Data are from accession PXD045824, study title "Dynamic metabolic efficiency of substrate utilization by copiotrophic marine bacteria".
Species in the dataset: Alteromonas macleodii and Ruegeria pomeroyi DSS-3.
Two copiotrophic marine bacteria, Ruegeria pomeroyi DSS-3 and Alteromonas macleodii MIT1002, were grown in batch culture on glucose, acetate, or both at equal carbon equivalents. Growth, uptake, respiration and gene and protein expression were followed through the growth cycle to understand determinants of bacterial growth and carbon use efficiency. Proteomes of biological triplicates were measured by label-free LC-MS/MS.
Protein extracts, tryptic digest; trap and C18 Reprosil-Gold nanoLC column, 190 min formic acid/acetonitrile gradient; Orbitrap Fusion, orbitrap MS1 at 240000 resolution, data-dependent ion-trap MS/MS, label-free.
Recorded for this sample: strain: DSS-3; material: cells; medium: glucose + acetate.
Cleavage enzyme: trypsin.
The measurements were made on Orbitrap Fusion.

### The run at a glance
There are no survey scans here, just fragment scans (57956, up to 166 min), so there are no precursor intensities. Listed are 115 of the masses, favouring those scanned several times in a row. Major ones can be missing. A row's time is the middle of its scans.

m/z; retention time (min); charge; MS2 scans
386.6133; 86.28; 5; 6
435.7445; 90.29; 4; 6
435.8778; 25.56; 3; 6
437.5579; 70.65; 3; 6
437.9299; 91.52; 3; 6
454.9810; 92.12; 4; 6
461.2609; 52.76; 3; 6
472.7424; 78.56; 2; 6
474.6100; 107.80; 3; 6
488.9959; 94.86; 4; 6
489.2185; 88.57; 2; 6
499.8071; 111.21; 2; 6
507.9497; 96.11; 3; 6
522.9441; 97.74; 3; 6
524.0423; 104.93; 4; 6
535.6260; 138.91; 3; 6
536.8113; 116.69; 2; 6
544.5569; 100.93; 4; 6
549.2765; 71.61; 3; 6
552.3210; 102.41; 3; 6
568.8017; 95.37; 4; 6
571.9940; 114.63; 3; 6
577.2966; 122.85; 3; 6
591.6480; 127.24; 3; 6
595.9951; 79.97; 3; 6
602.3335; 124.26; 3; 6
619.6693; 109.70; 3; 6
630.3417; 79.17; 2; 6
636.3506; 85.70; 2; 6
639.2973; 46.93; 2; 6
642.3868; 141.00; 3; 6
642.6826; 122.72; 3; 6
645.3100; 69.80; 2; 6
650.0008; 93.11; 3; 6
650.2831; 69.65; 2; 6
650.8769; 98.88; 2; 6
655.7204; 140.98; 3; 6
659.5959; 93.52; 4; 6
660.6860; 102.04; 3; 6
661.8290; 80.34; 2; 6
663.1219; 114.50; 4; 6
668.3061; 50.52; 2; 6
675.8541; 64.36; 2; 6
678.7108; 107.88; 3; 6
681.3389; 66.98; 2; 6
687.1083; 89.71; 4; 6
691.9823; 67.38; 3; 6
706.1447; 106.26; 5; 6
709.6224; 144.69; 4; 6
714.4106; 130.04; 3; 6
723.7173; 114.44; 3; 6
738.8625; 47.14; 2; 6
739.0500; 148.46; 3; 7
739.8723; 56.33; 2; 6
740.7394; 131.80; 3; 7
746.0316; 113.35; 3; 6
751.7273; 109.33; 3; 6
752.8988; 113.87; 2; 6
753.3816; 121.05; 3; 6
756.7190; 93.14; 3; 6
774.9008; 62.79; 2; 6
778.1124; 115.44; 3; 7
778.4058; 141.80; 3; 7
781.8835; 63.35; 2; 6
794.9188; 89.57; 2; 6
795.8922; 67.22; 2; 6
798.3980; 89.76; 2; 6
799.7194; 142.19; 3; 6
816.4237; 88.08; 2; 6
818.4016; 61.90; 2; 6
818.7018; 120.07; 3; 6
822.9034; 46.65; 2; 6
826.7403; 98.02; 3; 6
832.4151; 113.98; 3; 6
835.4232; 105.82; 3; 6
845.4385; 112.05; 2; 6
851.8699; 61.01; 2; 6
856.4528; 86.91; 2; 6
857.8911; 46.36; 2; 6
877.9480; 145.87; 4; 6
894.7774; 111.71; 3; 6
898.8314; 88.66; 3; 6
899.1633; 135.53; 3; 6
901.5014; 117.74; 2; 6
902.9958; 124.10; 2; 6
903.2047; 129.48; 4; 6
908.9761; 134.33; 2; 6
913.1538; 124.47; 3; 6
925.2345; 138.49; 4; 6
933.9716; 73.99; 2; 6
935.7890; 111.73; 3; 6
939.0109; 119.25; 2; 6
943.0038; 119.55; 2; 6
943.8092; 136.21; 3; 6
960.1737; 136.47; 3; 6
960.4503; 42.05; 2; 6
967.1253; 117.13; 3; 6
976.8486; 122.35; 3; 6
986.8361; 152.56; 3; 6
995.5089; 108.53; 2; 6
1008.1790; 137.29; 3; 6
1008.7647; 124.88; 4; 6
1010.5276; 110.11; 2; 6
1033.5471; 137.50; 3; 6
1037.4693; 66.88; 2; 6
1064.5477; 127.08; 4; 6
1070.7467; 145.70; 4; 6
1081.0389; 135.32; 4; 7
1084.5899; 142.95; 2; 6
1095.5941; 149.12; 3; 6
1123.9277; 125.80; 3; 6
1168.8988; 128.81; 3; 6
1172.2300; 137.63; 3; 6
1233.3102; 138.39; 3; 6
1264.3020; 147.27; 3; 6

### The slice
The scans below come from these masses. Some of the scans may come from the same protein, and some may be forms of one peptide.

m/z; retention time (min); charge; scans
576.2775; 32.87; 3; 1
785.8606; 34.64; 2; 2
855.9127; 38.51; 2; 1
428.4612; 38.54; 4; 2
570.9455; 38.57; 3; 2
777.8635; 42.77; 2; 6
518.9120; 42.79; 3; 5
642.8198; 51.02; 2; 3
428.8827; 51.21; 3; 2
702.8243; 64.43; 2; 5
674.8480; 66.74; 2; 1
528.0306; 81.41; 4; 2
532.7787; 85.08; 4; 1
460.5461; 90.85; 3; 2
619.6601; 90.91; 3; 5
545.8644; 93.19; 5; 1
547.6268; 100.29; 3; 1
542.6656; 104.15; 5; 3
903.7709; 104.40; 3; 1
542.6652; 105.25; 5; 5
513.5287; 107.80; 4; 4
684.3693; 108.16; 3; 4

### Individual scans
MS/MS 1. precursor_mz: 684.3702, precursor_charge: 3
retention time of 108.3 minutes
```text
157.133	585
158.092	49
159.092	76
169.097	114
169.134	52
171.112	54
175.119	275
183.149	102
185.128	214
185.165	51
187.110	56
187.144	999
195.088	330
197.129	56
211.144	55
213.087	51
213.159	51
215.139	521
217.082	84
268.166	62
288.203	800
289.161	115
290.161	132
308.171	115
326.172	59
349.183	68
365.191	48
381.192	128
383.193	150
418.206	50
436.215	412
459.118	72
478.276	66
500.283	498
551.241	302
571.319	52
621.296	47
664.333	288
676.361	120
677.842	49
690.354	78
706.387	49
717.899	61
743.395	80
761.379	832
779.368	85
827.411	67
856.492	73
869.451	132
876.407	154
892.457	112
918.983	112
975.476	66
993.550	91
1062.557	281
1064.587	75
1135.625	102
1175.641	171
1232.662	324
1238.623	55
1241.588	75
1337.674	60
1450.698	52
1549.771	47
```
Sequence: TLVSTDWLAAHLKDPDLR
Chance of being right: 99%
Labelled peaks:
- 187.144: a2
- 288.203: y2
- 215.139: b2
- 500.283: y4
- 175.119: y1
- 869.451: y15^2
- 918.983: y16^2
- 1135.625: y10
- 993.550: y8
- 159.092: Imm-W
- 1064.587: y9
- 856.492: y7
- 717.899: y12^2
- 326.172: internal PDL
- 197.129: b2-H2O
- 158.092: y1-NH3

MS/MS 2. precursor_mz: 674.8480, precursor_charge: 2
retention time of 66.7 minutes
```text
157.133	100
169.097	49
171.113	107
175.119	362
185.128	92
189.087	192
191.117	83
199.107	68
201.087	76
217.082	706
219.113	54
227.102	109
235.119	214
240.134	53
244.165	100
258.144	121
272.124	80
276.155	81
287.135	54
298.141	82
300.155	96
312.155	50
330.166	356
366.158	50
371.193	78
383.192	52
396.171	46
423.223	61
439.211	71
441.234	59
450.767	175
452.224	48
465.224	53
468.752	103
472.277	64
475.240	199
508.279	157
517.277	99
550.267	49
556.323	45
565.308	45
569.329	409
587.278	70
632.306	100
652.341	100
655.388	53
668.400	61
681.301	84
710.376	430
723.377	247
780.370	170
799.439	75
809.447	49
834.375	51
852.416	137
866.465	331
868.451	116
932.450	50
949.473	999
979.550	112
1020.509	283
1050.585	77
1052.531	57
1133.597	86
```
Sequence: SDLPHMVPPVEK
Chance of being right: 99%
Labelled peaks:
- 569.329: y5
- 780.370: b7
- 258.144: y2-H2O
- 468.752: y8^2
- 517.277: y9^2
- 681.301: b6
- 298.141: b3-H2O
- 276.155: y2
- 799.439: y7
- 439.211: b8^2
- 472.277: y4
- 668.400: y6
- 550.267: b5
- 565.308: y10-NH3^2

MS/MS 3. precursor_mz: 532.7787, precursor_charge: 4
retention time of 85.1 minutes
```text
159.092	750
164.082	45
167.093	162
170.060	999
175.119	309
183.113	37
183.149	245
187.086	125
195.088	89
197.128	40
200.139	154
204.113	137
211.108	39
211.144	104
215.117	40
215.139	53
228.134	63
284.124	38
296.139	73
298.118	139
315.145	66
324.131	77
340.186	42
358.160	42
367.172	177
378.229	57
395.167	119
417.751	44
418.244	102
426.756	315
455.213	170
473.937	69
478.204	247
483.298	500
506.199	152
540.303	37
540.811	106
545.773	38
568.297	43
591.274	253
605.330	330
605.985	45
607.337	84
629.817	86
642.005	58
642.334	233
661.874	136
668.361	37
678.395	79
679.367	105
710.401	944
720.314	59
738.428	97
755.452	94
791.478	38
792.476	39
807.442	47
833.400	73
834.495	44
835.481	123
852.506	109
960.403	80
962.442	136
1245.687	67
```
Sequence: WQAEGHPIEDLPPVIRDR
Chance of being right: 99%
Labelled peaks:
- 710.401: y12^2
- 159.092: Imm-W
- 483.298: y8^2
- 605.330: y10^2
- 426.756: y7^2
- 175.119: y1
- 183.149: internal PI-CO
- 455.213: internal PIED
- 167.093: internal GH-CO
- 298.118: b2-NH3
- 661.874: y11^2
- 835.481: y7-NH3
- 395.167: b7-NH3^2
- 852.506: y7
- 540.811: y9^2
- 211.144: internal PI
- 418.244: y7-NH3^2
- 738.428: y6-NH3
- 755.452: y6
- 195.088: internal GH
- 678.395: internal PPVIRD
- 324.131: internal EGH
- 473.937: y12^3
- 315.145: b2
- 378.229: y6^2
- 807.442: y14^2
- 834.495: y7-H2O
- 417.751: y7-H2O^2
- 568.297: internal PIEDL
- 340.186: internal PIE
- 358.160: internal IED
- 197.128: internal PV

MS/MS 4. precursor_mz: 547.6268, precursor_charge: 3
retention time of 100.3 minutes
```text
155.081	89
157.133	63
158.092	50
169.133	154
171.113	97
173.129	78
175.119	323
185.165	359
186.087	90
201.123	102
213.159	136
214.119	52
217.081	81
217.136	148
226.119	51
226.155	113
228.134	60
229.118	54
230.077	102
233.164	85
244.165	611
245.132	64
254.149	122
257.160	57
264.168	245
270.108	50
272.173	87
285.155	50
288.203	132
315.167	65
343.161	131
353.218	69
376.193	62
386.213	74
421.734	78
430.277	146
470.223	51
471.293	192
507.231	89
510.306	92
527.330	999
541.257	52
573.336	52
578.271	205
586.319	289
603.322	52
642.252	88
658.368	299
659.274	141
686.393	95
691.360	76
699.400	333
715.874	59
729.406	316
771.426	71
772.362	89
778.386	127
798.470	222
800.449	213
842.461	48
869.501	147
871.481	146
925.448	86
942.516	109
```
Sequence: LMGQDNIAVLDGGLPK
Chance of being right: 99%
Labelled peaks:
- 244.165: y2
- 699.400: y7
- 586.319: y6
- 798.470: y8
- 471.293: y5
- 217.136: a2
- 869.501: y9
- 659.274: b6
- 343.161: internal DNI
- 226.155: y2-H2O
- 230.077: internal DGG
- 772.362: b7
- 642.252: b6-NH3
- 925.448: b9-NH3
- 245.132: b2
- 228.134: internal GGL
- 285.155: y6-NH3^2
Further peaks fit a co-eluting peptide: IVSLDTAAAAAMPGVVR, 3+, precursor 547.97. Ions: y1 175.119, b2 213.159, y4 430.277, y5 527.330, y6 658.368, y7 729.406, b8 771.426, b9 842.461, y9 871.481, y10 942.516

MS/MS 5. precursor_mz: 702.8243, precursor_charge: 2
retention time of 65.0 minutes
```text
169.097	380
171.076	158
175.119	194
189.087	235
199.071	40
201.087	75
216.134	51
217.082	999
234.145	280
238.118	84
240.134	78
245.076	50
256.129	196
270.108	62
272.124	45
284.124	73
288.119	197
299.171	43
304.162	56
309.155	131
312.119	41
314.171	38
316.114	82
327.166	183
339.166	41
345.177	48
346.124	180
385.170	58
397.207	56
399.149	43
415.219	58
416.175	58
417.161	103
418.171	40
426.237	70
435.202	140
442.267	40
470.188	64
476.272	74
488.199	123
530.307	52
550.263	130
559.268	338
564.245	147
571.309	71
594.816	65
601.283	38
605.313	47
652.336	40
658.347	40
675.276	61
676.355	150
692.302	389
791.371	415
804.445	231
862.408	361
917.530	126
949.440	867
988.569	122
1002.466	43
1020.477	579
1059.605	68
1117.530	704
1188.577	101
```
Sequence: TDAPASAVQEMER
Chance of being right: 99%
Labelled peaks:
- 217.082: b2
- 949.440: y8
- 1117.530: y10
- 1020.477: y9
- 791.371: y6
- 692.302: y5
- 169.097: internal AP
- 862.408: y7
- 559.268: y10^2
- 189.087: a2
- 288.119: b3
- 256.129: internal PAS
- 175.119: y1
- 327.166: internal APAS
- 564.245: y4
- 435.202: y3
- 550.263: y10-H2O^2
- 1188.577: y11
- 238.118: internal PAS-H2O
- 240.134: internal APA
- 284.124: internal DAP
- 426.237: internal PASAV
- 270.108: b3-H2O
- 675.276: y5-NH3
- 385.170: b4
- 304.162: y2
- 299.171: internal AVQ
- 1002.466: y9-H2O
- 418.171: y3-NH3
- 199.071: b2-H2O
Further peaks fit a co-eluting peptide: TDEAAIKAELESK, 2+, precursor 702.86. Ions: y2 234.145, b3 346.124, b4 417.161, y4 476.272, b5 488.199, b6 601.283, y5 605.313, y6 676.355, y7 804.445, y8 917.530, y9 988.569, y10 1059.605

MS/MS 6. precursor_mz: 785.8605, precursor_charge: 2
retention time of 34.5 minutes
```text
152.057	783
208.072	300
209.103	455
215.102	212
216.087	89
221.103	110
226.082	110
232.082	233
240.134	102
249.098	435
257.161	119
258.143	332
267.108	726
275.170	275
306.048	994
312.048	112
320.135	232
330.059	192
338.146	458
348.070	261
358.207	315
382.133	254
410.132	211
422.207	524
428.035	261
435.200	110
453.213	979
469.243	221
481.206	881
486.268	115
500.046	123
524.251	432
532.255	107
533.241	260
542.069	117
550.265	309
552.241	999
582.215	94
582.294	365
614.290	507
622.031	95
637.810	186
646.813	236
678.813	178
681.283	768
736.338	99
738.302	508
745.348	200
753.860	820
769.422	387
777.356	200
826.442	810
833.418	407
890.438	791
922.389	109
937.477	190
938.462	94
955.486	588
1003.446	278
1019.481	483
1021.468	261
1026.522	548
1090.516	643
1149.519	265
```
Sequence: VDEHAEGPSVQM(+15.99)QK
Chance of being right: 99%
Labelled peaks:
- 552.241: b5
- 481.206: b4
- 753.860: p-CH4SO^2
- 826.442: y8-CH4SO
- 890.438: y8
- 681.283: b6
- 267.108: internal EH
- 1090.516: y10
- 955.486: y9-CH4SO
- 1026.522: y10-CH4SO
- 422.207: y3
- 738.302: b7
- 614.290: y11^2
- 1019.481: y9
- 338.146: internal EHA
- 209.103: internal HA
- 249.098: internal EH-H2O
- 833.418: y7
- 769.422: y7-CH4SO
- 582.294: y11-CH4SO^2
- 258.143: y2-NH3
- 358.207: y3-CH4SO
- 550.265: y4
- 1003.446: b10-H2O
- 275.170: y2
- 1149.519: b11
- 533.241: y4-NH3
- 382.133: internal DEH
- 646.813: y12-CH4SO^2
- 320.135: internal EHA-H2O
- 215.102: b2
- 777.356: p-NH3^2
- 678.813: y12^2
- 257.161: y2-H2O
- 486.268: y4-CH4SO
- 922.389: b9
- 532.255: y4-H2O

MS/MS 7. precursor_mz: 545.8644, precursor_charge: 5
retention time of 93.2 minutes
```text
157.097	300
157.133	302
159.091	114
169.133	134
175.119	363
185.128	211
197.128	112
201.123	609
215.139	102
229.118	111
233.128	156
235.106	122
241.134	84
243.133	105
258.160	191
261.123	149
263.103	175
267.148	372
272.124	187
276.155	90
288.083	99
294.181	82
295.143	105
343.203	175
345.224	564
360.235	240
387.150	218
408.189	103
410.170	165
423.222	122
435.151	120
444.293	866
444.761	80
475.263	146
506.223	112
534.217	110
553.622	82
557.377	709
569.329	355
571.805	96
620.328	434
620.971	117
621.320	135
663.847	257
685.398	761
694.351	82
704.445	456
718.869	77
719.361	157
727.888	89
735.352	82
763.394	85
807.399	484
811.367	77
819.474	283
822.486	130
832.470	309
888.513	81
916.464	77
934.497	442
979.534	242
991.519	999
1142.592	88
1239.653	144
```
Sequence: FFDIDDISDHRSDLPHM(+15.99)VPPVEK
Chance of being right: 60%
Labelled peaks:
- 934.497: y8-H2O
- 267.148: a2
- 569.329: y5
- 410.170: b3
- 295.143: b2
- 276.155: y2

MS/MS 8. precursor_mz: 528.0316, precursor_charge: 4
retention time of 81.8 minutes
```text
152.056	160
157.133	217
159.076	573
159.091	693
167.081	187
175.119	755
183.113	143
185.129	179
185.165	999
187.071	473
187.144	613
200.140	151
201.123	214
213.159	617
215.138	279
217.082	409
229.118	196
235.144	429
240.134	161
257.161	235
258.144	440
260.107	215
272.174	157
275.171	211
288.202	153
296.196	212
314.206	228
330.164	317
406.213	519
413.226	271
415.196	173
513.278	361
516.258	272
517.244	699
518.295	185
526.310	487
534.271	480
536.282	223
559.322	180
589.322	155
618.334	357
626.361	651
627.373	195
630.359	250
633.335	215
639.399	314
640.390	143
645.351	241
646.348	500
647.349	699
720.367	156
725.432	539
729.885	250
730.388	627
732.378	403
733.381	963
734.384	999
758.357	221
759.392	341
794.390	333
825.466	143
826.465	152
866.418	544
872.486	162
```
Sequence: VLTIKVDEHAEGPSVQMQK
Chance of being right: 99%
Labelled peaks:
- 185.165: a2
- 517.244: y4-NH3
- 213.159: b2
- 406.213: y3
- 534.271: y4
- 258.144: y2-NH3
- 618.334: b11^2
- 516.258: y4-H2O
- 729.885: b14-H2O^2
- 257.161: y2-H2O
- 314.206: b3
- 633.335: y5
- 296.196: b3-H2O
- 275.171: y2
- 518.295: b9^2
- 720.367: y6

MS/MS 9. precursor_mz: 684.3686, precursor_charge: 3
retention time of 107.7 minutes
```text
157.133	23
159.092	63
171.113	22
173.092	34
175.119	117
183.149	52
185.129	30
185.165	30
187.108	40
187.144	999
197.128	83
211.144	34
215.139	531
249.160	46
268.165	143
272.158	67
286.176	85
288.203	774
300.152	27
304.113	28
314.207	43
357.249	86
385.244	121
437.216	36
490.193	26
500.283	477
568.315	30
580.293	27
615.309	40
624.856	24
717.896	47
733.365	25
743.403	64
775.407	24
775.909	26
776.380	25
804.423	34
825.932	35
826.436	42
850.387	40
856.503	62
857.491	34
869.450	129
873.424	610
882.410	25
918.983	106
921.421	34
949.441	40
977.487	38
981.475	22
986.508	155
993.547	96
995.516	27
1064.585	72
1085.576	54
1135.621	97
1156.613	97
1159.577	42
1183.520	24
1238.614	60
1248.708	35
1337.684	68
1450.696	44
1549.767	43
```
Same precursor as scan 1. The peaks in common include that scan's y2, y4, y8, y9, y10, y12^2, y15^2 and y16^2.
Sequence: TLVSTDWLAAHLKDPDLR
Chance of being right: 99%
Labelled peaks:
- 187.144: a2
- 288.203: y2
- 215.139: b2
- 500.283: y4
- 869.450: y15^2
- 175.119: y1
- 918.983: y16^2
- 1135.621: y10
- 993.547: y8
- 197.128: b2-H2O
- 1064.585: y9
- 743.403: y6
- 159.092: Imm-W
- 717.896: y12^2
- 314.207: b3
- 826.436: y14^2+i
- 187.108: internal VS
- 615.309: y5
- 1248.708: y11
- 825.932: y14^2
- 568.315: y10^2
- 185.129: internal LA
- 304.113: internal STD
- 490.193: internal STDW
- 775.909: y13^2+i
- 775.407: y13^2
- 624.856: y11^2
- 157.133: internal LA-CO

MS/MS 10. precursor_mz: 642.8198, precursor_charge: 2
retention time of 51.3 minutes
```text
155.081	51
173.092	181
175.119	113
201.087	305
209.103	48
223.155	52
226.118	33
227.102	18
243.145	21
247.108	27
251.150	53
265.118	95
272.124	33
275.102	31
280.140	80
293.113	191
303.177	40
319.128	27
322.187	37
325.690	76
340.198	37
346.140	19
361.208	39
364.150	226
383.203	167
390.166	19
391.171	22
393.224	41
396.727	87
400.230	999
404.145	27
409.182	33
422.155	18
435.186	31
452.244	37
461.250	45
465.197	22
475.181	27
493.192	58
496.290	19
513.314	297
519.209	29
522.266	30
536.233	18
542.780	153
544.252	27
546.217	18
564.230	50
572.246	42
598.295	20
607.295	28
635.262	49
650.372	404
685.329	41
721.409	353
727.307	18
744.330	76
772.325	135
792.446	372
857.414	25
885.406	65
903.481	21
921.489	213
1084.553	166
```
Sequence: AEYEAAHIPGAR
Chance of being right: 99%
Labelled peaks:
- 400.230: y4
- 650.372: y6
- 792.446: y8
- 721.409: y7
- 201.087: b2
- 513.314: y5
- 364.150: b3
- 921.489: y9
- 293.113: internal EY
- 173.092: a2
- 383.203: y4-NH3
- 1084.553: y10
- 542.780: y10^2
- 772.325: b7
- 175.119: y1
- 265.118: internal EY-CO
- 396.727: y8^2
- 280.140: internal AAH
- 744.330: a7
- 325.690: y6^2
- 885.406: b8
- 493.192: b4
- 251.150: internal HI
- 223.155: internal HI-CO
- 155.081: internal PG
- 564.230: b5
- 635.262: b6
- 209.103: internal AH
- 461.250: y9^2
- 393.224: internal AAHI
- 303.177: y3
- 361.208: y7^2
- 452.244: y9-H2O^2
- 322.187: internal AHI
- 226.118: internal PGA
- 409.182: internal EAAH
- 272.124: internal EAA
- 275.102: internal EY-H2O
- 435.186: internal YEAA
- 607.295: y11^2
- 475.181: b4-H2O
- 404.145: internal EYE-H2O
- 857.414: a8
- 465.197: a4
- 903.481: y9-H2O
- 598.295: y11-H2O^2
- 346.140: b3-H2O
- 496.290: y5-NH3
- 546.217: b5-H2O
- 422.155: internal EYE
- 536.233: a5

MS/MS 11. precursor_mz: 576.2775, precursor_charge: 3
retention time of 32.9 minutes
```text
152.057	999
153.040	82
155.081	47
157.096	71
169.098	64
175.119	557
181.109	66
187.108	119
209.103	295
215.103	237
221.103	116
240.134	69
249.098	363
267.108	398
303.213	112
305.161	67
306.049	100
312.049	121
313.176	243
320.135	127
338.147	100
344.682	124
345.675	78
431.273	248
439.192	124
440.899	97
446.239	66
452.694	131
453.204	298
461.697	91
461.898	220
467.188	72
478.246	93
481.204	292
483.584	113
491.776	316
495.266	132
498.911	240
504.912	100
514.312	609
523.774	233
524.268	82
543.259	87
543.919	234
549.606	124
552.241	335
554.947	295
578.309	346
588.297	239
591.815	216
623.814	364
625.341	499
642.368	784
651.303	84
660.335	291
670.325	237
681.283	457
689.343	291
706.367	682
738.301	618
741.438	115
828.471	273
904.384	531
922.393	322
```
Relative to scan 6, the neutral mass is about 156.10 Da heavier. The peaks in common include that scan's b2, b4, b5, b6, b7 and b9. Moved by the same mass: that scan's y2 to 431.273 (y3 here), y3 to 578.309 (y4 here), y4 to 706.367 (y5 here).
Sequence: VDEHAEGPSVQM(+15.99)QKR
Chance of being right: 99%
Labelled peaks:
- 642.368: y5-CH4SO
- 706.367: y5
- 738.301: b7
- 514.312: y4-CH4SO
- 175.119: y1
- 904.384: b9-H2O
- 681.283: b6
- 267.108: internal EH
- 623.814: y11^2
- 249.098: internal EH-H2O
- 578.309: y4
- 552.241: b5
- 922.393: b9
- 491.776: y9-CH4SO^2
- 209.103: internal HA
- 554.947: p-CH4SO^3
- 481.204: b4
- 689.343: y5-NH3
- 828.471: y7-CH4SO
- 431.273: y3
- 588.297: y10^2
- 215.103: b2
- 523.774: y9^2
- 461.898: y12^3
- 591.815: y11-CH4SO^2
- 495.266: y8^2
- 452.694: b9-H2O^2
- 320.135: internal EHA-H2O
- 187.108: a2
- 741.438: y6-CH4SO
- 303.213: y2
- 504.912: y13^3
- 338.147: internal EHA
- 461.697: b9^2
- 467.188: internal EHAE
- 181.109: internal HA-CO
- 155.081: internal GP

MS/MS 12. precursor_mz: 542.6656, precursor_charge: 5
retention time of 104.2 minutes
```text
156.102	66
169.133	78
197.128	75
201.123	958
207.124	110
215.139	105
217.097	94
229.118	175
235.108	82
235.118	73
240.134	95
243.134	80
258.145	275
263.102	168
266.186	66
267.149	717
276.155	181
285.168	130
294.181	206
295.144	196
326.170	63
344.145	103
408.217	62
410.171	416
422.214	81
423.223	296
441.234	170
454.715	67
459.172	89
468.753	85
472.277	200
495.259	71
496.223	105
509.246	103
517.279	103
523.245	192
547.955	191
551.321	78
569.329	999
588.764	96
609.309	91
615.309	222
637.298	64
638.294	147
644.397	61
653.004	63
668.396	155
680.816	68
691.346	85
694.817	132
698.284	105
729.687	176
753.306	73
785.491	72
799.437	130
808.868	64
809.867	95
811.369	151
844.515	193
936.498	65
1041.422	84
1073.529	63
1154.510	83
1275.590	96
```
Against scan 2, this peptide measures about 1360.61 Da heavier. The peaks in common include that scan's y2, y4, y5, y6, y7, y8^2 and y9^2.
Sequence: FFDIDDISDHRSDLPHMVPPVEK
Chance of being right: 99%
Labelled peaks:
- 569.329: y5
- 201.123: internal IS
- 267.149: a2
- 410.171: b3
- 423.223: internal PPVE
- 258.145: y2-H2O
- 615.309: y16^3
- 294.181: internal VPP
- 472.277: y4
- 295.144: b2
- 547.955: y14^3
- 276.155: y2
- 729.687: y19^3
- 229.118: internal DI
- 263.102: internal FD
- 668.396: y6
- 285.168: y5^2
- 799.437: y7
- 207.124: internal PH-CO
- 496.223: internal SDHR
- 517.279: y9^2
- 344.145: internal DID
- 459.172: internal DIDD
- 691.346: y18^3
- 468.753: y8^2
- 235.108: internal FD-CO
- 169.133: internal VP-CO
- 551.321: y5-H2O
- 197.128: internal VP
- 235.118: internal PH
- 753.306: b6
- 936.498: y8
- 653.004: y17^3
- 326.170: internal DLP

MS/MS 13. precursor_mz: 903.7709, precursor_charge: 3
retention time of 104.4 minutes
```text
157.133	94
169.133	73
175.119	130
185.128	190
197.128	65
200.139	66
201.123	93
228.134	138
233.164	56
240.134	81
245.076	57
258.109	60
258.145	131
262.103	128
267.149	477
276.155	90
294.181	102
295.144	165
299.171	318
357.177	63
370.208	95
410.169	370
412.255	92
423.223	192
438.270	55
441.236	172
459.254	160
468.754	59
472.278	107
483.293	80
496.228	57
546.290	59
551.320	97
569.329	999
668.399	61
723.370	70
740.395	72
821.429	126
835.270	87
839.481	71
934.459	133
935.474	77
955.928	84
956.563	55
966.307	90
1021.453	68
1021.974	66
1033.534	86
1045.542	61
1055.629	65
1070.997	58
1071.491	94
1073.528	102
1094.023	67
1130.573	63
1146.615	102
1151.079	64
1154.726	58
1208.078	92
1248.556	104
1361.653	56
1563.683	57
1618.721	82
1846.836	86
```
The same neutral mass as scan 12, at another charge and at about the same time. Shared peaks include scan 12's b2, b3, y2, y4, y5, y6 and y8^2.
Sequence: FFDIDDISDHRSDLPHMVPPVEK
Chance of being right: 99%
Labelled peaks:
- 569.329: y5
- 267.149: a2
- 410.169: b3
- 423.223: internal PPVE
- 295.144: b2
- 258.145: y2-H2O
- 821.429: y14^2
- 472.278: y4
- 294.181: internal VPP
- 1146.615: y10
- 551.320: y5-H2O
- 1071.491: b18^2+i
- 201.123: internal IS
- 1208.078: y21^2
- 276.155: y2
- 1033.534: y9
- 955.928: b16^2
- 169.133: internal VP-CO
- 1021.453: b17^2
- 1094.023: y19^2
- 197.128: internal VP
- 668.399: y6
- 468.754: y8^2
- 1070.997: b18^2
- 1563.683: b13
- 496.228: internal SDHR
Further peaks fit a co-eluting peptide: ALNLAQEVMGDNGDDDQ, 2+, precursor 902.89. Ions: b2 185.128, y2 262.103, b3 299.171, b4 412.255, b5 483.293, b7 740.395, y8 835.270, y9 966.307

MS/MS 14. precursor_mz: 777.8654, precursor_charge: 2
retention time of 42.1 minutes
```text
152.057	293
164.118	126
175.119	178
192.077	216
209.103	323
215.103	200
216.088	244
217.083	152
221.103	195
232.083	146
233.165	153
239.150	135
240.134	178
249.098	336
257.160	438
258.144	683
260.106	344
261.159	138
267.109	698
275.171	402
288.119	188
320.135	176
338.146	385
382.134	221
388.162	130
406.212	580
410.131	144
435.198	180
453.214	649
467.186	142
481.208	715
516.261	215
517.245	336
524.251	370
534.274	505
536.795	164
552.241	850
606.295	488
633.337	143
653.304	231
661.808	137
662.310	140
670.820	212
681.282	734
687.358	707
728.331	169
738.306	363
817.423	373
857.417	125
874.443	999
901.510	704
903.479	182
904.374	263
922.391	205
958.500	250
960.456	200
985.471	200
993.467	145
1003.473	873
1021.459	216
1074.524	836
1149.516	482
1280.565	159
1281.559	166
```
Compared with scan 6, this peptide measures about 15.99 Da lighter. Shared peaks include scan 6's b2, b4, b5, b6, b7, b9, b11 and y2. Shifted by that mass: scan 6's y3 to 406.212, y4 to 534.274, y7 to 817.423, y8 to 874.443, y10 to 1074.524.
Sequence: VDEHAEGPSVQMQK
Chance of being right: 99%
Labelled peaks:
- 874.443: y8
- 552.241: b5
- 1074.524: y10
- 681.282: b6
- 481.208: b4
- 267.109: internal EH
- 258.144: y2-NH3
- 406.212: y3
- 534.274: y4
- 606.295: y11^2
- 1149.516: b11
- 257.160: y2-H2O
- 275.171: y2
- 338.146: internal EHA
- 817.423: y7
- 738.306: b7
- 260.106: internal QM
- 249.098: internal EH-H2O
- 517.245: y4-NH3
- 209.103: internal HA
- 904.374: b9-H2O
- 382.134: internal DEH
- 1021.459: b10
- 516.261: y4-H2O
- 670.820: y12^2
- 922.391: b9
- 985.471: y9-H2O
- 215.103: b2
- 320.135: internal EHA-H2O
- 728.331: y13^2
- 1281.559: b12+i
- 1280.565: b12
- 993.467: a10
- 633.337: y5
- 467.186: internal EHAE
- 662.310: y12-NH3^2
- 661.808: y12-H2O^2
- 388.162: internal QMQ
- 857.417: y8-NH3

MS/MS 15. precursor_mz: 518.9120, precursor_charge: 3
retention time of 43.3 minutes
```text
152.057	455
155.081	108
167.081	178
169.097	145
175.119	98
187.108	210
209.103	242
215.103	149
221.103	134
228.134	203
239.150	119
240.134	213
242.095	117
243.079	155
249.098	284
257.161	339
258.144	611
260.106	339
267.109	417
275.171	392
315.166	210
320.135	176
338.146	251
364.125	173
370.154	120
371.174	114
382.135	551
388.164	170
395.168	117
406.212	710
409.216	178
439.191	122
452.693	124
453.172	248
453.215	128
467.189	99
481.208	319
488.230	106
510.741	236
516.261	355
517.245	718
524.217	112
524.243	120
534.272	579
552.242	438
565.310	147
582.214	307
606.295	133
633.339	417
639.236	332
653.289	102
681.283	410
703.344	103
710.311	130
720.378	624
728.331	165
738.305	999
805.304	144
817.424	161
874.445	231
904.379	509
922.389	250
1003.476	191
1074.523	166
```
Same neutral mass as scan 14, in a different charge state. Shared peaks include scan 14's y3, y4, y5, y7, y8, y10, y11^2 and y13^2.
Sequence: VDEHAEGPSVQMQK
Chance of being right: 99%
Labelled peaks:
- 738.305: b7
- 517.245: y4-NH3
- 406.212: y3
- 258.144: y2-NH3
- 534.272: y4
- 382.135: internal DEH
- 904.379: b9-H2O
- 552.242: b5
- 267.109: internal EH
- 633.339: y5
- 681.283: b6
- 275.171: y2
- 516.261: y4-H2O
- 257.161: y2-H2O
- 260.106: internal QM
- 481.208: b4
- 249.098: internal EH-H2O
- 338.146: internal EHA
- 922.389: b9
- 453.172: internal DEHA
- 209.103: internal HA
- 874.445: y8
- 187.108: a2
- 315.166: internal SVQ
- 228.134: internal VQ
- 409.216: y7^2
- 320.135: internal EHA-H2O
- 364.125: internal DEH-H2O
- 388.164: internal QMQ
- 1074.523: y10
- 728.331: y13^2
- 817.424: y7
- 215.103: b2
- 606.295: y11^2
- 710.311: a7
- 452.693: b9-H2O^2
- 524.243: a5
- 395.168: internal HAEG
- 155.081: internal GP
- 703.344: y6-NH3
- 653.289: a6
- 467.189: internal EHAE

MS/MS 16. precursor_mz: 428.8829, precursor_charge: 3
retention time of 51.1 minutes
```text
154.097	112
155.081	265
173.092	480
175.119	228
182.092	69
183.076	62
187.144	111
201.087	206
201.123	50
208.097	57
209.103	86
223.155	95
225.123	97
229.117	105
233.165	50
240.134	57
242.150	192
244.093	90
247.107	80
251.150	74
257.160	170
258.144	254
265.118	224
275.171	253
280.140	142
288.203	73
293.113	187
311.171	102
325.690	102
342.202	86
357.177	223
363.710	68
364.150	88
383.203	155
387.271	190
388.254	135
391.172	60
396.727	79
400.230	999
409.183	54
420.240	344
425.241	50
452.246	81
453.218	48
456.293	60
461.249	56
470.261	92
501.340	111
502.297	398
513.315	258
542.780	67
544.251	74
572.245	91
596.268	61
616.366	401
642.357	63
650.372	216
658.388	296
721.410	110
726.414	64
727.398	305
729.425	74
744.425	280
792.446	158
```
The same neutral mass as scan 10, at another charge and at about the same time. Shared peaks include scan 10's y5, y6, y6^2, y7, y8, y8^2, y9^2 and y10^2.
Sequence: AEYEAAHIPGAR
Chance of being right: 99%
Labelled peaks:
- 400.230: y4
- 173.092: a2
- 513.315: y5
- 175.119: y1
- 650.372: y6
- 201.087: b2
- 257.160: y5^2
- 792.446: y8
- 383.203: y4-NH3
- 280.140: internal AAH
- 721.410: y7
- 325.690: y6^2
- 364.150: b3
- 452.246: y9-H2O^2
- 396.727: y8^2
- 542.780: y10^2
- 183.076: b2-H2O
- 461.249: y9^2
- 409.183: internal EAAH
Further peaks fit a co-eluting peptide: IQDLIQK, 2+, precursor 429.26. Ions: b2 242.150, y2 275.171, b3 357.177, y3 388.254, b4 470.261, y4 501.340, y5 616.366, y6 744.425

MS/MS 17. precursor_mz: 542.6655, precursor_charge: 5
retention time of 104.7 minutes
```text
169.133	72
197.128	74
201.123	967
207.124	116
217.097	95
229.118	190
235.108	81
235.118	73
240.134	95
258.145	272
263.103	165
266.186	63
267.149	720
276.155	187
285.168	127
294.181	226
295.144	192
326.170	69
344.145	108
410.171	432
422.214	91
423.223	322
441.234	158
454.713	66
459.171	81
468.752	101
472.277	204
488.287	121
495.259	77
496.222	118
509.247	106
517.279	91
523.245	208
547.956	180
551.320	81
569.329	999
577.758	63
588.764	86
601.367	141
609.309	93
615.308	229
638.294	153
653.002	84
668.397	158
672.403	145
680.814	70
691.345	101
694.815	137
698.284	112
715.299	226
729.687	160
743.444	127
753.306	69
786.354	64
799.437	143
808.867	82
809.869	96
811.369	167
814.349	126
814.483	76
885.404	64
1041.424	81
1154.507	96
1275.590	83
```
The same neutral mass as scan 13, at another charge and at about the same time. Shared peaks include that scan's b2, b3, y2, y4, y5, y6 and y8^2.
Sequence: FFDIDDISDHRSDLPHMVPPVEK
Chance of being right: 99%
Labelled peaks:
- 569.329: y5
- 201.123: internal IS
- 267.149: a2
- 410.171: b3
- 423.223: internal PPVE
- 258.145: y2-H2O
- 615.308: y16^3
- 294.181: internal VPP
- 472.277: y4
- 295.144: b2
- 229.118: internal DI
- 276.155: y2
- 547.956: y14^3
- 263.103: internal FD
- 729.687: y19^3
- 668.397: y6
- 799.437: y7
- 285.168: y5^2
- 207.124: internal PH-CO
- 344.145: internal DID
- 468.752: y8^2
- 691.345: y18^3
- 517.279: y9^2
- 653.002: y17^3
- 551.320: y5-H2O
- 459.171: internal DIDD
- 235.108: internal FD-CO
- 197.128: internal VP
- 235.118: internal PH
- 169.133: internal VP-CO
- 753.306: b6
- 326.170: internal DLP

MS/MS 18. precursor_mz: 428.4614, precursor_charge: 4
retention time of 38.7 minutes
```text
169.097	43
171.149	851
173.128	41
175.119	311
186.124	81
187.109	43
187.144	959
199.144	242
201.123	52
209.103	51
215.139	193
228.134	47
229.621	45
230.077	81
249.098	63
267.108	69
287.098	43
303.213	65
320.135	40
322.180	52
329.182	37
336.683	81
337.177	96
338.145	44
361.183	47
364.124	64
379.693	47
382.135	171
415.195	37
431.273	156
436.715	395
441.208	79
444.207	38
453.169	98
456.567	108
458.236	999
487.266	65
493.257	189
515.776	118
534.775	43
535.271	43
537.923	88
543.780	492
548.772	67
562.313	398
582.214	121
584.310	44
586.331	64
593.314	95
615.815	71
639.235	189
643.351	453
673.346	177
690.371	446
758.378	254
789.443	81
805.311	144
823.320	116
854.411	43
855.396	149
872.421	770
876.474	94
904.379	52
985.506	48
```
Relative to scan 11, this peptide measures about 15.99 Da lighter. Recurring here: that scan's y1, y2 and y3. Moved by the same mass, divided by the ion's charge: scan 11's y4 to 562.313, y5 to 690.371, y8^2 to 487.266, y9^2 to 515.776, y11^2 to 615.815.
Sequence: VDEHAEGPSVQMQKR
Chance of being right: 99%
Labelled peaks:
- 690.371: y5
- 562.313: y4
- 175.119: y1
- 673.346: y5-NH3
- 382.135: internal DEH
- 431.273: y3
- 515.776: y9^2
- 456.567: y12^3
- 337.177: y5-NH3^2
- 876.474: y7
- 537.923: y14^3
- 789.443: y6
- 615.815: y11^2
- 487.266: y8^2
- 303.213: y2
- 364.124: internal DEH-H2O
- 904.379: b9-H2O
- 338.145: internal EHA
- 187.109: a2
- 320.135: internal EHA-H2O
Further peaks fit a co-eluting peptide: VVTINDGKPGER, 3+, precursor 428.90. Ions: b2 199.144, y3 361.183, y4 458.236, y5 586.331, y6 643.351, y7 758.378, y8 872.421, y9 985.506

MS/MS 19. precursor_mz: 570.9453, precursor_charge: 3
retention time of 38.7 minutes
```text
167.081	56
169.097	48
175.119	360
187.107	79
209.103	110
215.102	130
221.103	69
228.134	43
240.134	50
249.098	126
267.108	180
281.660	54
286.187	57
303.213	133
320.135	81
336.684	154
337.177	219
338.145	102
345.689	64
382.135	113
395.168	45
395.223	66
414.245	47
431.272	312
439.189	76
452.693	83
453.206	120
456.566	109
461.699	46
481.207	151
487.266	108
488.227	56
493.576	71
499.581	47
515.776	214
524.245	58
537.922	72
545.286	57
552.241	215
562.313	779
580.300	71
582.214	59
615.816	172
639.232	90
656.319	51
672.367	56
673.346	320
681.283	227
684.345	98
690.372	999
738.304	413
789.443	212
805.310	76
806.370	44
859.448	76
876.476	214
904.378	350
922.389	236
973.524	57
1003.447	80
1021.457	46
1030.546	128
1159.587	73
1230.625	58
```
The same neutral mass as scan 18, in a different charge state and at about the same time. Recurring here: that scan's y5, y6, y7, y8^2, y9^2, y11^2, y12^3 and y14^3.
Sequence: VDEHAEGPSVQMQKR
Chance of being right: 99%
Labelled peaks:
- 690.372: y5
- 562.313: y4
- 738.304: b7
- 175.119: y1
- 904.378: b9-H2O
- 673.346: y5-NH3
- 431.272: y3
- 922.389: b9
- 681.283: b6
- 337.177: y5-NH3^2
- 552.241: b5
- 876.476: y7
- 515.776: y9^2
- 789.443: y6
- 267.108: internal EH
- 615.816: y11^2
- 481.207: b4
- 303.213: y2
- 215.102: b2
- 1030.546: y9
- 249.098: internal EH-H2O
- 453.206: a4
- 382.135: internal DEH
- 209.103: internal HA
- 456.566: y12^3
- 487.266: y8^2
- 338.145: internal EHA
- 684.345: y12^2
- 452.693: b9-H2O^2
- 320.135: internal EHA-H2O
- 1003.447: b10-H2O
- 187.107: a2
- 859.448: y7-NH3
- 1159.587: y10
- 537.922: y14^3
- 580.300: y10^2
- 395.223: y6^2
- 345.689: y5^2
- 1230.625: y11
- 524.245: a5
- 973.524: y8
- 545.286: y4-NH3
- 286.187: y2-NH3
- 281.660: y4^2
- 414.245: y3-NH3
- 499.581: y13^3
- 461.699: b9^2
- 1021.457: b10
- 395.168: internal HAEG
- 228.134: internal VQ

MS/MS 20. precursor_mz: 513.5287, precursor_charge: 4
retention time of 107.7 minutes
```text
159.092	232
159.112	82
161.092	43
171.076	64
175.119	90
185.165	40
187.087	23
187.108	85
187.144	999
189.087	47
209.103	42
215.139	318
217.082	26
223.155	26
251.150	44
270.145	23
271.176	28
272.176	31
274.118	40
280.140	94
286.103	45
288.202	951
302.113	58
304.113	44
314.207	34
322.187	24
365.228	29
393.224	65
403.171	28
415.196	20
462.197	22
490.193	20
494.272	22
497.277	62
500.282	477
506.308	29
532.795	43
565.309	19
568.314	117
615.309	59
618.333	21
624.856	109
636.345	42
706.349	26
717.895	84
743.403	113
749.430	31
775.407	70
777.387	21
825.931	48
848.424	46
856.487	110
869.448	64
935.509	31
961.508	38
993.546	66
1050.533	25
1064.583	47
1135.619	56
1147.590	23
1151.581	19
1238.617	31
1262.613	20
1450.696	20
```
The same neutral mass as scan 9, in a different charge state and at about the same time. The peaks in common include scan 9's y9, y10, y10^2, y11^2, y12^2, y13^2, y14^2 and y15^2.
Sequence: TLVSTDWLAAHLKDPDLR
Chance of being right: 99%
Labelled peaks:
- 187.144: a2
- 288.202: y2
- 500.282: y4
- 215.139: b2
- 159.092: Imm-W
- 568.314: y10^2
- 743.403: y6
- 856.487: y7
- 624.856: y11^2
- 280.140: internal AAH
- 175.119: y1
- 187.108: internal VS
- 717.895: y12^2
- 159.112: internal VS-CO
- 775.407: y13^2
- 993.546: y8
- 393.224: internal LAAH
- 869.448: y15^2
- 171.076: internal ST-H2O
- 497.277: y8^2
- 615.309: y5
- 302.113: internal DW
- 1135.619: y10
- 825.931: y14^2
- 189.087: internal ST
- 1064.583: y9
- 286.103: internal STD-H2O
- 251.150: internal HL
- 304.113: internal STD
- 532.795: y9^2
- 161.092: internal ST-CO
- 209.103: internal AH
- 274.118: internal DW-CO
- 314.207: b3
- 271.176: y2-NH3
- 217.082: internal TD
- 223.155: internal HL-CO
- 322.187: internal AHL
- 494.272: internal HLKD
- 490.193: internal STDW
- 415.196: internal DWL

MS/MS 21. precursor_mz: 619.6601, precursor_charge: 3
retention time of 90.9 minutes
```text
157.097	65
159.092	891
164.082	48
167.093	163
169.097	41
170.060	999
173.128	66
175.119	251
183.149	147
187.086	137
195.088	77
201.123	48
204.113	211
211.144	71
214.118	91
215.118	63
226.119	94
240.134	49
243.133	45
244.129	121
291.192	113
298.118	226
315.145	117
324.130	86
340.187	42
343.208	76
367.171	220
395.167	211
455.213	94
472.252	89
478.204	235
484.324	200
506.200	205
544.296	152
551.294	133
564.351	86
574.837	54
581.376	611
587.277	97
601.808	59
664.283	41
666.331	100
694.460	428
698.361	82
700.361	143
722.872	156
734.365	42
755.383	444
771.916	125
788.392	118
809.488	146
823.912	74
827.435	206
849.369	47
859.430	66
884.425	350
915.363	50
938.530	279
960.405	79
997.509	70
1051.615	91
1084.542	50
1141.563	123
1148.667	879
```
Against scan 3, this peptide measures about 271.13 Da lighter. Shared peaks include scan 3's b2 and y1. Moved by the same mass, divided by the ion's charge: that scan's y6 to 484.324 (y4 here), y7 to 581.376 (y5 here), y7^2 to 291.192 (y5^2 here), y12^2 to 574.837 (y10^2 here).
Sequence: WQAEGHPIEDLPPVIR
Chance of being right: 99%
Labelled peaks:
- 159.092: Imm-W
- 1148.667: y10
- 581.376: y5
- 694.460: y6
- 938.530: y8
- 175.119: y1
- 298.118: b2-NH3
- 395.167: b7-NH3^2
- 827.435: y15-NH3^2
- 484.324: y4
- 167.093: internal GH-CO
- 183.149: internal PI-CO
- 809.488: y7
- 771.916: y14^2
- 315.145: b2
- 291.192: y5^2
- 455.213: internal PIED
- 1051.615: y9
- 324.130: internal EGH
- 564.351: y5-NH3
- 195.088: internal GH
- 211.144: internal PI
- 574.837: y10^2
- 243.133: internal IE
- 340.187: internal PIE

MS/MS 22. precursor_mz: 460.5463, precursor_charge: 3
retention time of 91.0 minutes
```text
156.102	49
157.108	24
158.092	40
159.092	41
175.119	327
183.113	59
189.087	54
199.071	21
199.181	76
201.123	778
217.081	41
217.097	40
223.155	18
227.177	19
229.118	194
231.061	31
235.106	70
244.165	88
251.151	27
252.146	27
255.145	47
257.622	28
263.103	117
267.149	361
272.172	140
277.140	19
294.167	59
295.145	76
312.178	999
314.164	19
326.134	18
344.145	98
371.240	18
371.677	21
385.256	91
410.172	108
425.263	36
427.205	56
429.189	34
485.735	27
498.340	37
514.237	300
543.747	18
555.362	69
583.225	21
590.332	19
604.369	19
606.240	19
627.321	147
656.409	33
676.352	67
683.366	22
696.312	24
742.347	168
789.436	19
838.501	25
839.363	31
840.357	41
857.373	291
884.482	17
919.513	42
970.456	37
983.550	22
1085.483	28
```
Compared with scan 13, this peptide measures about 1329.67 Da lighter. Shared peaks include that scan's b2 and b3. Shifted by that mass, divided by the ion's charge: scan 13's y19^2 to 429.189 (y7^2 here).
Sequence: FFDIDDISDHR
Chance of being right: 99%
Labelled peaks:
- 312.178: y2
- 201.123: internal IS
- 267.149: a2
- 175.119: y1
- 514.237: y4
- 857.373: y7
- 229.118: internal DI
- 742.347: y6
- 627.321: y5
- 263.103: internal FD
- 410.172: b3
- 344.145: internal DID
- 295.145: b2
- 235.106: internal FD-CO
- 183.113: internal IS-H2O
- 294.167: y2-H2O
- 427.205: y3
- 158.092: y1-NH3
- 970.456: y8
- 429.189: y7^2
- 839.363: y7-H2O
- 231.061: internal DD
- 257.622: y4^2
- 1085.483: y9
- 485.735: y8^2
- 157.108: y1-H2O
- 371.677: y6^2
- 314.164: y5^2
Further peaks fit a co-eluting peptide: DTTTVRPIVAETGLLPR, 4+, precursor 460.51. Ions: b2 217.081, y2 272.172, y3 385.256, y4 498.340, y5 555.362, y6 656.409, b8 884.482, b9 983.550

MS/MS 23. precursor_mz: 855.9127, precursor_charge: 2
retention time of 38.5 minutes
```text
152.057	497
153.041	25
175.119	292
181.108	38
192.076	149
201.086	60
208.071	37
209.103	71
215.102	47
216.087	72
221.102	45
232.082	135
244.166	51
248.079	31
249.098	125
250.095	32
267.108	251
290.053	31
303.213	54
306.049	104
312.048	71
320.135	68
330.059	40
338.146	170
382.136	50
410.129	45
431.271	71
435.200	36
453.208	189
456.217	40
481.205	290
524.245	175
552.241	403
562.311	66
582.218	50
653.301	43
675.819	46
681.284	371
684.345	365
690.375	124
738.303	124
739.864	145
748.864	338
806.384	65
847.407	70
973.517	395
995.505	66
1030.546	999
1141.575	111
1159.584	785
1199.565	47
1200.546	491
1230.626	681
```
The same neutral mass as scan 19, at another charge and at about the same time. Shared peaks include scan 19's y3, y4, y5, y8, y9, y10, y11 and y12^2.
Sequence: VDEHAEGPSVQMQKR
Chance of being right: 99%
Labelled peaks:
- 1030.546: y9
- 1159.584: y10
- 1230.626: y11
- 552.241: b5
- 973.517: y8
- 681.284: b6
- 684.345: y12^2
- 748.864: y13^2
- 175.119: y1
- 481.205: b4
- 267.108: internal EH
- 453.208: a4
- 524.245: a5
- 338.146: internal EHA
- 739.864: y13-H2O^2
- 249.098: internal EH-H2O
- 738.303: b7
- 690.375: y5
- 1141.575: y10-H2O
- 209.103: internal HA
- 431.271: y3
- 847.407: p-NH3^2
- 320.135: internal EHA-H2O
- 562.311: y4
- 806.384: y14^2
- 201.086: internal AE
- 303.213: y2
- 382.136: internal DEH
- 215.102: b2
- 181.108: internal HA-CO

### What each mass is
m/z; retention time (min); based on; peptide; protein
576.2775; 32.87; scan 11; VDEHAEGPSVQM(+15.99)QKR; rpsF
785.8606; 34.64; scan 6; VDEHAEGPSVQM(+15.99)QK; rpsF
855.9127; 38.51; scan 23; VDEHAEGPSVQMQKR; rpsF
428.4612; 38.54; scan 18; VDEHAEGPSVQMQKR; rpsF
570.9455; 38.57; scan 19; VDEHAEGPSVQMQKR; rpsF
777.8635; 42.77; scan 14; VDEHAEGPSVQMQK; rpsF
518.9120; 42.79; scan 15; VDEHAEGPSVQMQK; rpsF
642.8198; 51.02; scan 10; AEYEAAHIPGAR; 3-mercaptopyruvate sulfurtransferase (Q5LM45)
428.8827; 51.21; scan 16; AEYEAAHIPGAR; 3-mercaptopyruvate sulfurtransferase (Q5LM45)
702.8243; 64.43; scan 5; TDAPASAVQEMER; rpsF
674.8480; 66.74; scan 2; SDLPHMVPPVEK; 3-mercaptopyruvate sulfurtransferase (Q5LM45)
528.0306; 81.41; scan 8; VLTIKVDEHAEGPSVQMQK; rpsF
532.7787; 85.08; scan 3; WQAEGHPIEDLPPVIRDR; 3-mercaptopyruvate sulfurtransferase (Q5LM45)
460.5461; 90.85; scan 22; FFDIDDISDHR; 3-mercaptopyruvate sulfurtransferase (Q5LM45)
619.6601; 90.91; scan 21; WQAEGHPIEDLPPVIR; 3-mercaptopyruvate sulfurtransferase (Q5LM45)
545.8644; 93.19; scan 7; FFDIDDISDHRSDLPHM(+15.99)VPPVEK (uncertain); 3-mercaptopyruvate sulfurtransferase (Q5LM45), if the peptide is right
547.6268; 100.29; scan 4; LMGQDNIAVLDGGLPK; 3-mercaptopyruvate sulfurtransferase (Q5LM45)
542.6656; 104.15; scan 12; FFDIDDISDHRSDLPHMVPPVEK; 3-mercaptopyruvate sulfurtransferase (Q5LM45)
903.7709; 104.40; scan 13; FFDIDDISDHRSDLPHMVPPVEK; 3-mercaptopyruvate sulfurtransferase (Q5LM45)
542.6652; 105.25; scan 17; FFDIDDISDHRSDLPHMVPPVEK; 3-mercaptopyruvate sulfurtransferase (Q5LM45)
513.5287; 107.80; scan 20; TLVSTDWLAAHLKDPDLR; 3-mercaptopyruvate sulfurtransferase (Q5LM45)
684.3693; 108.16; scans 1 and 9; TLVSTDWLAAHLKDPDLR; 3-mercaptopyruvate sulfurtransferase (Q5LM45)

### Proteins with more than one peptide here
- Scans 1, 2, 3, 4, 9, 10, 12, 13, 16, 17, 20, 21 and 22: 8 peptides of 3-mercaptopyruvate sulfurtransferase (SPO3719, Q5LM45). These scans cover residues 7-24, 41-75 and 111-144 of its 284 residues. Scan 7 may belong here too.
- Scans 5, 6, 8, 11, 14, 15, 18, 19 and 23: 4 peptides of Small ribosomal subunit protein bS6 (rpsF, Q5LR50). These scans cover residues 65-77 and 88-107 of its 117 residues.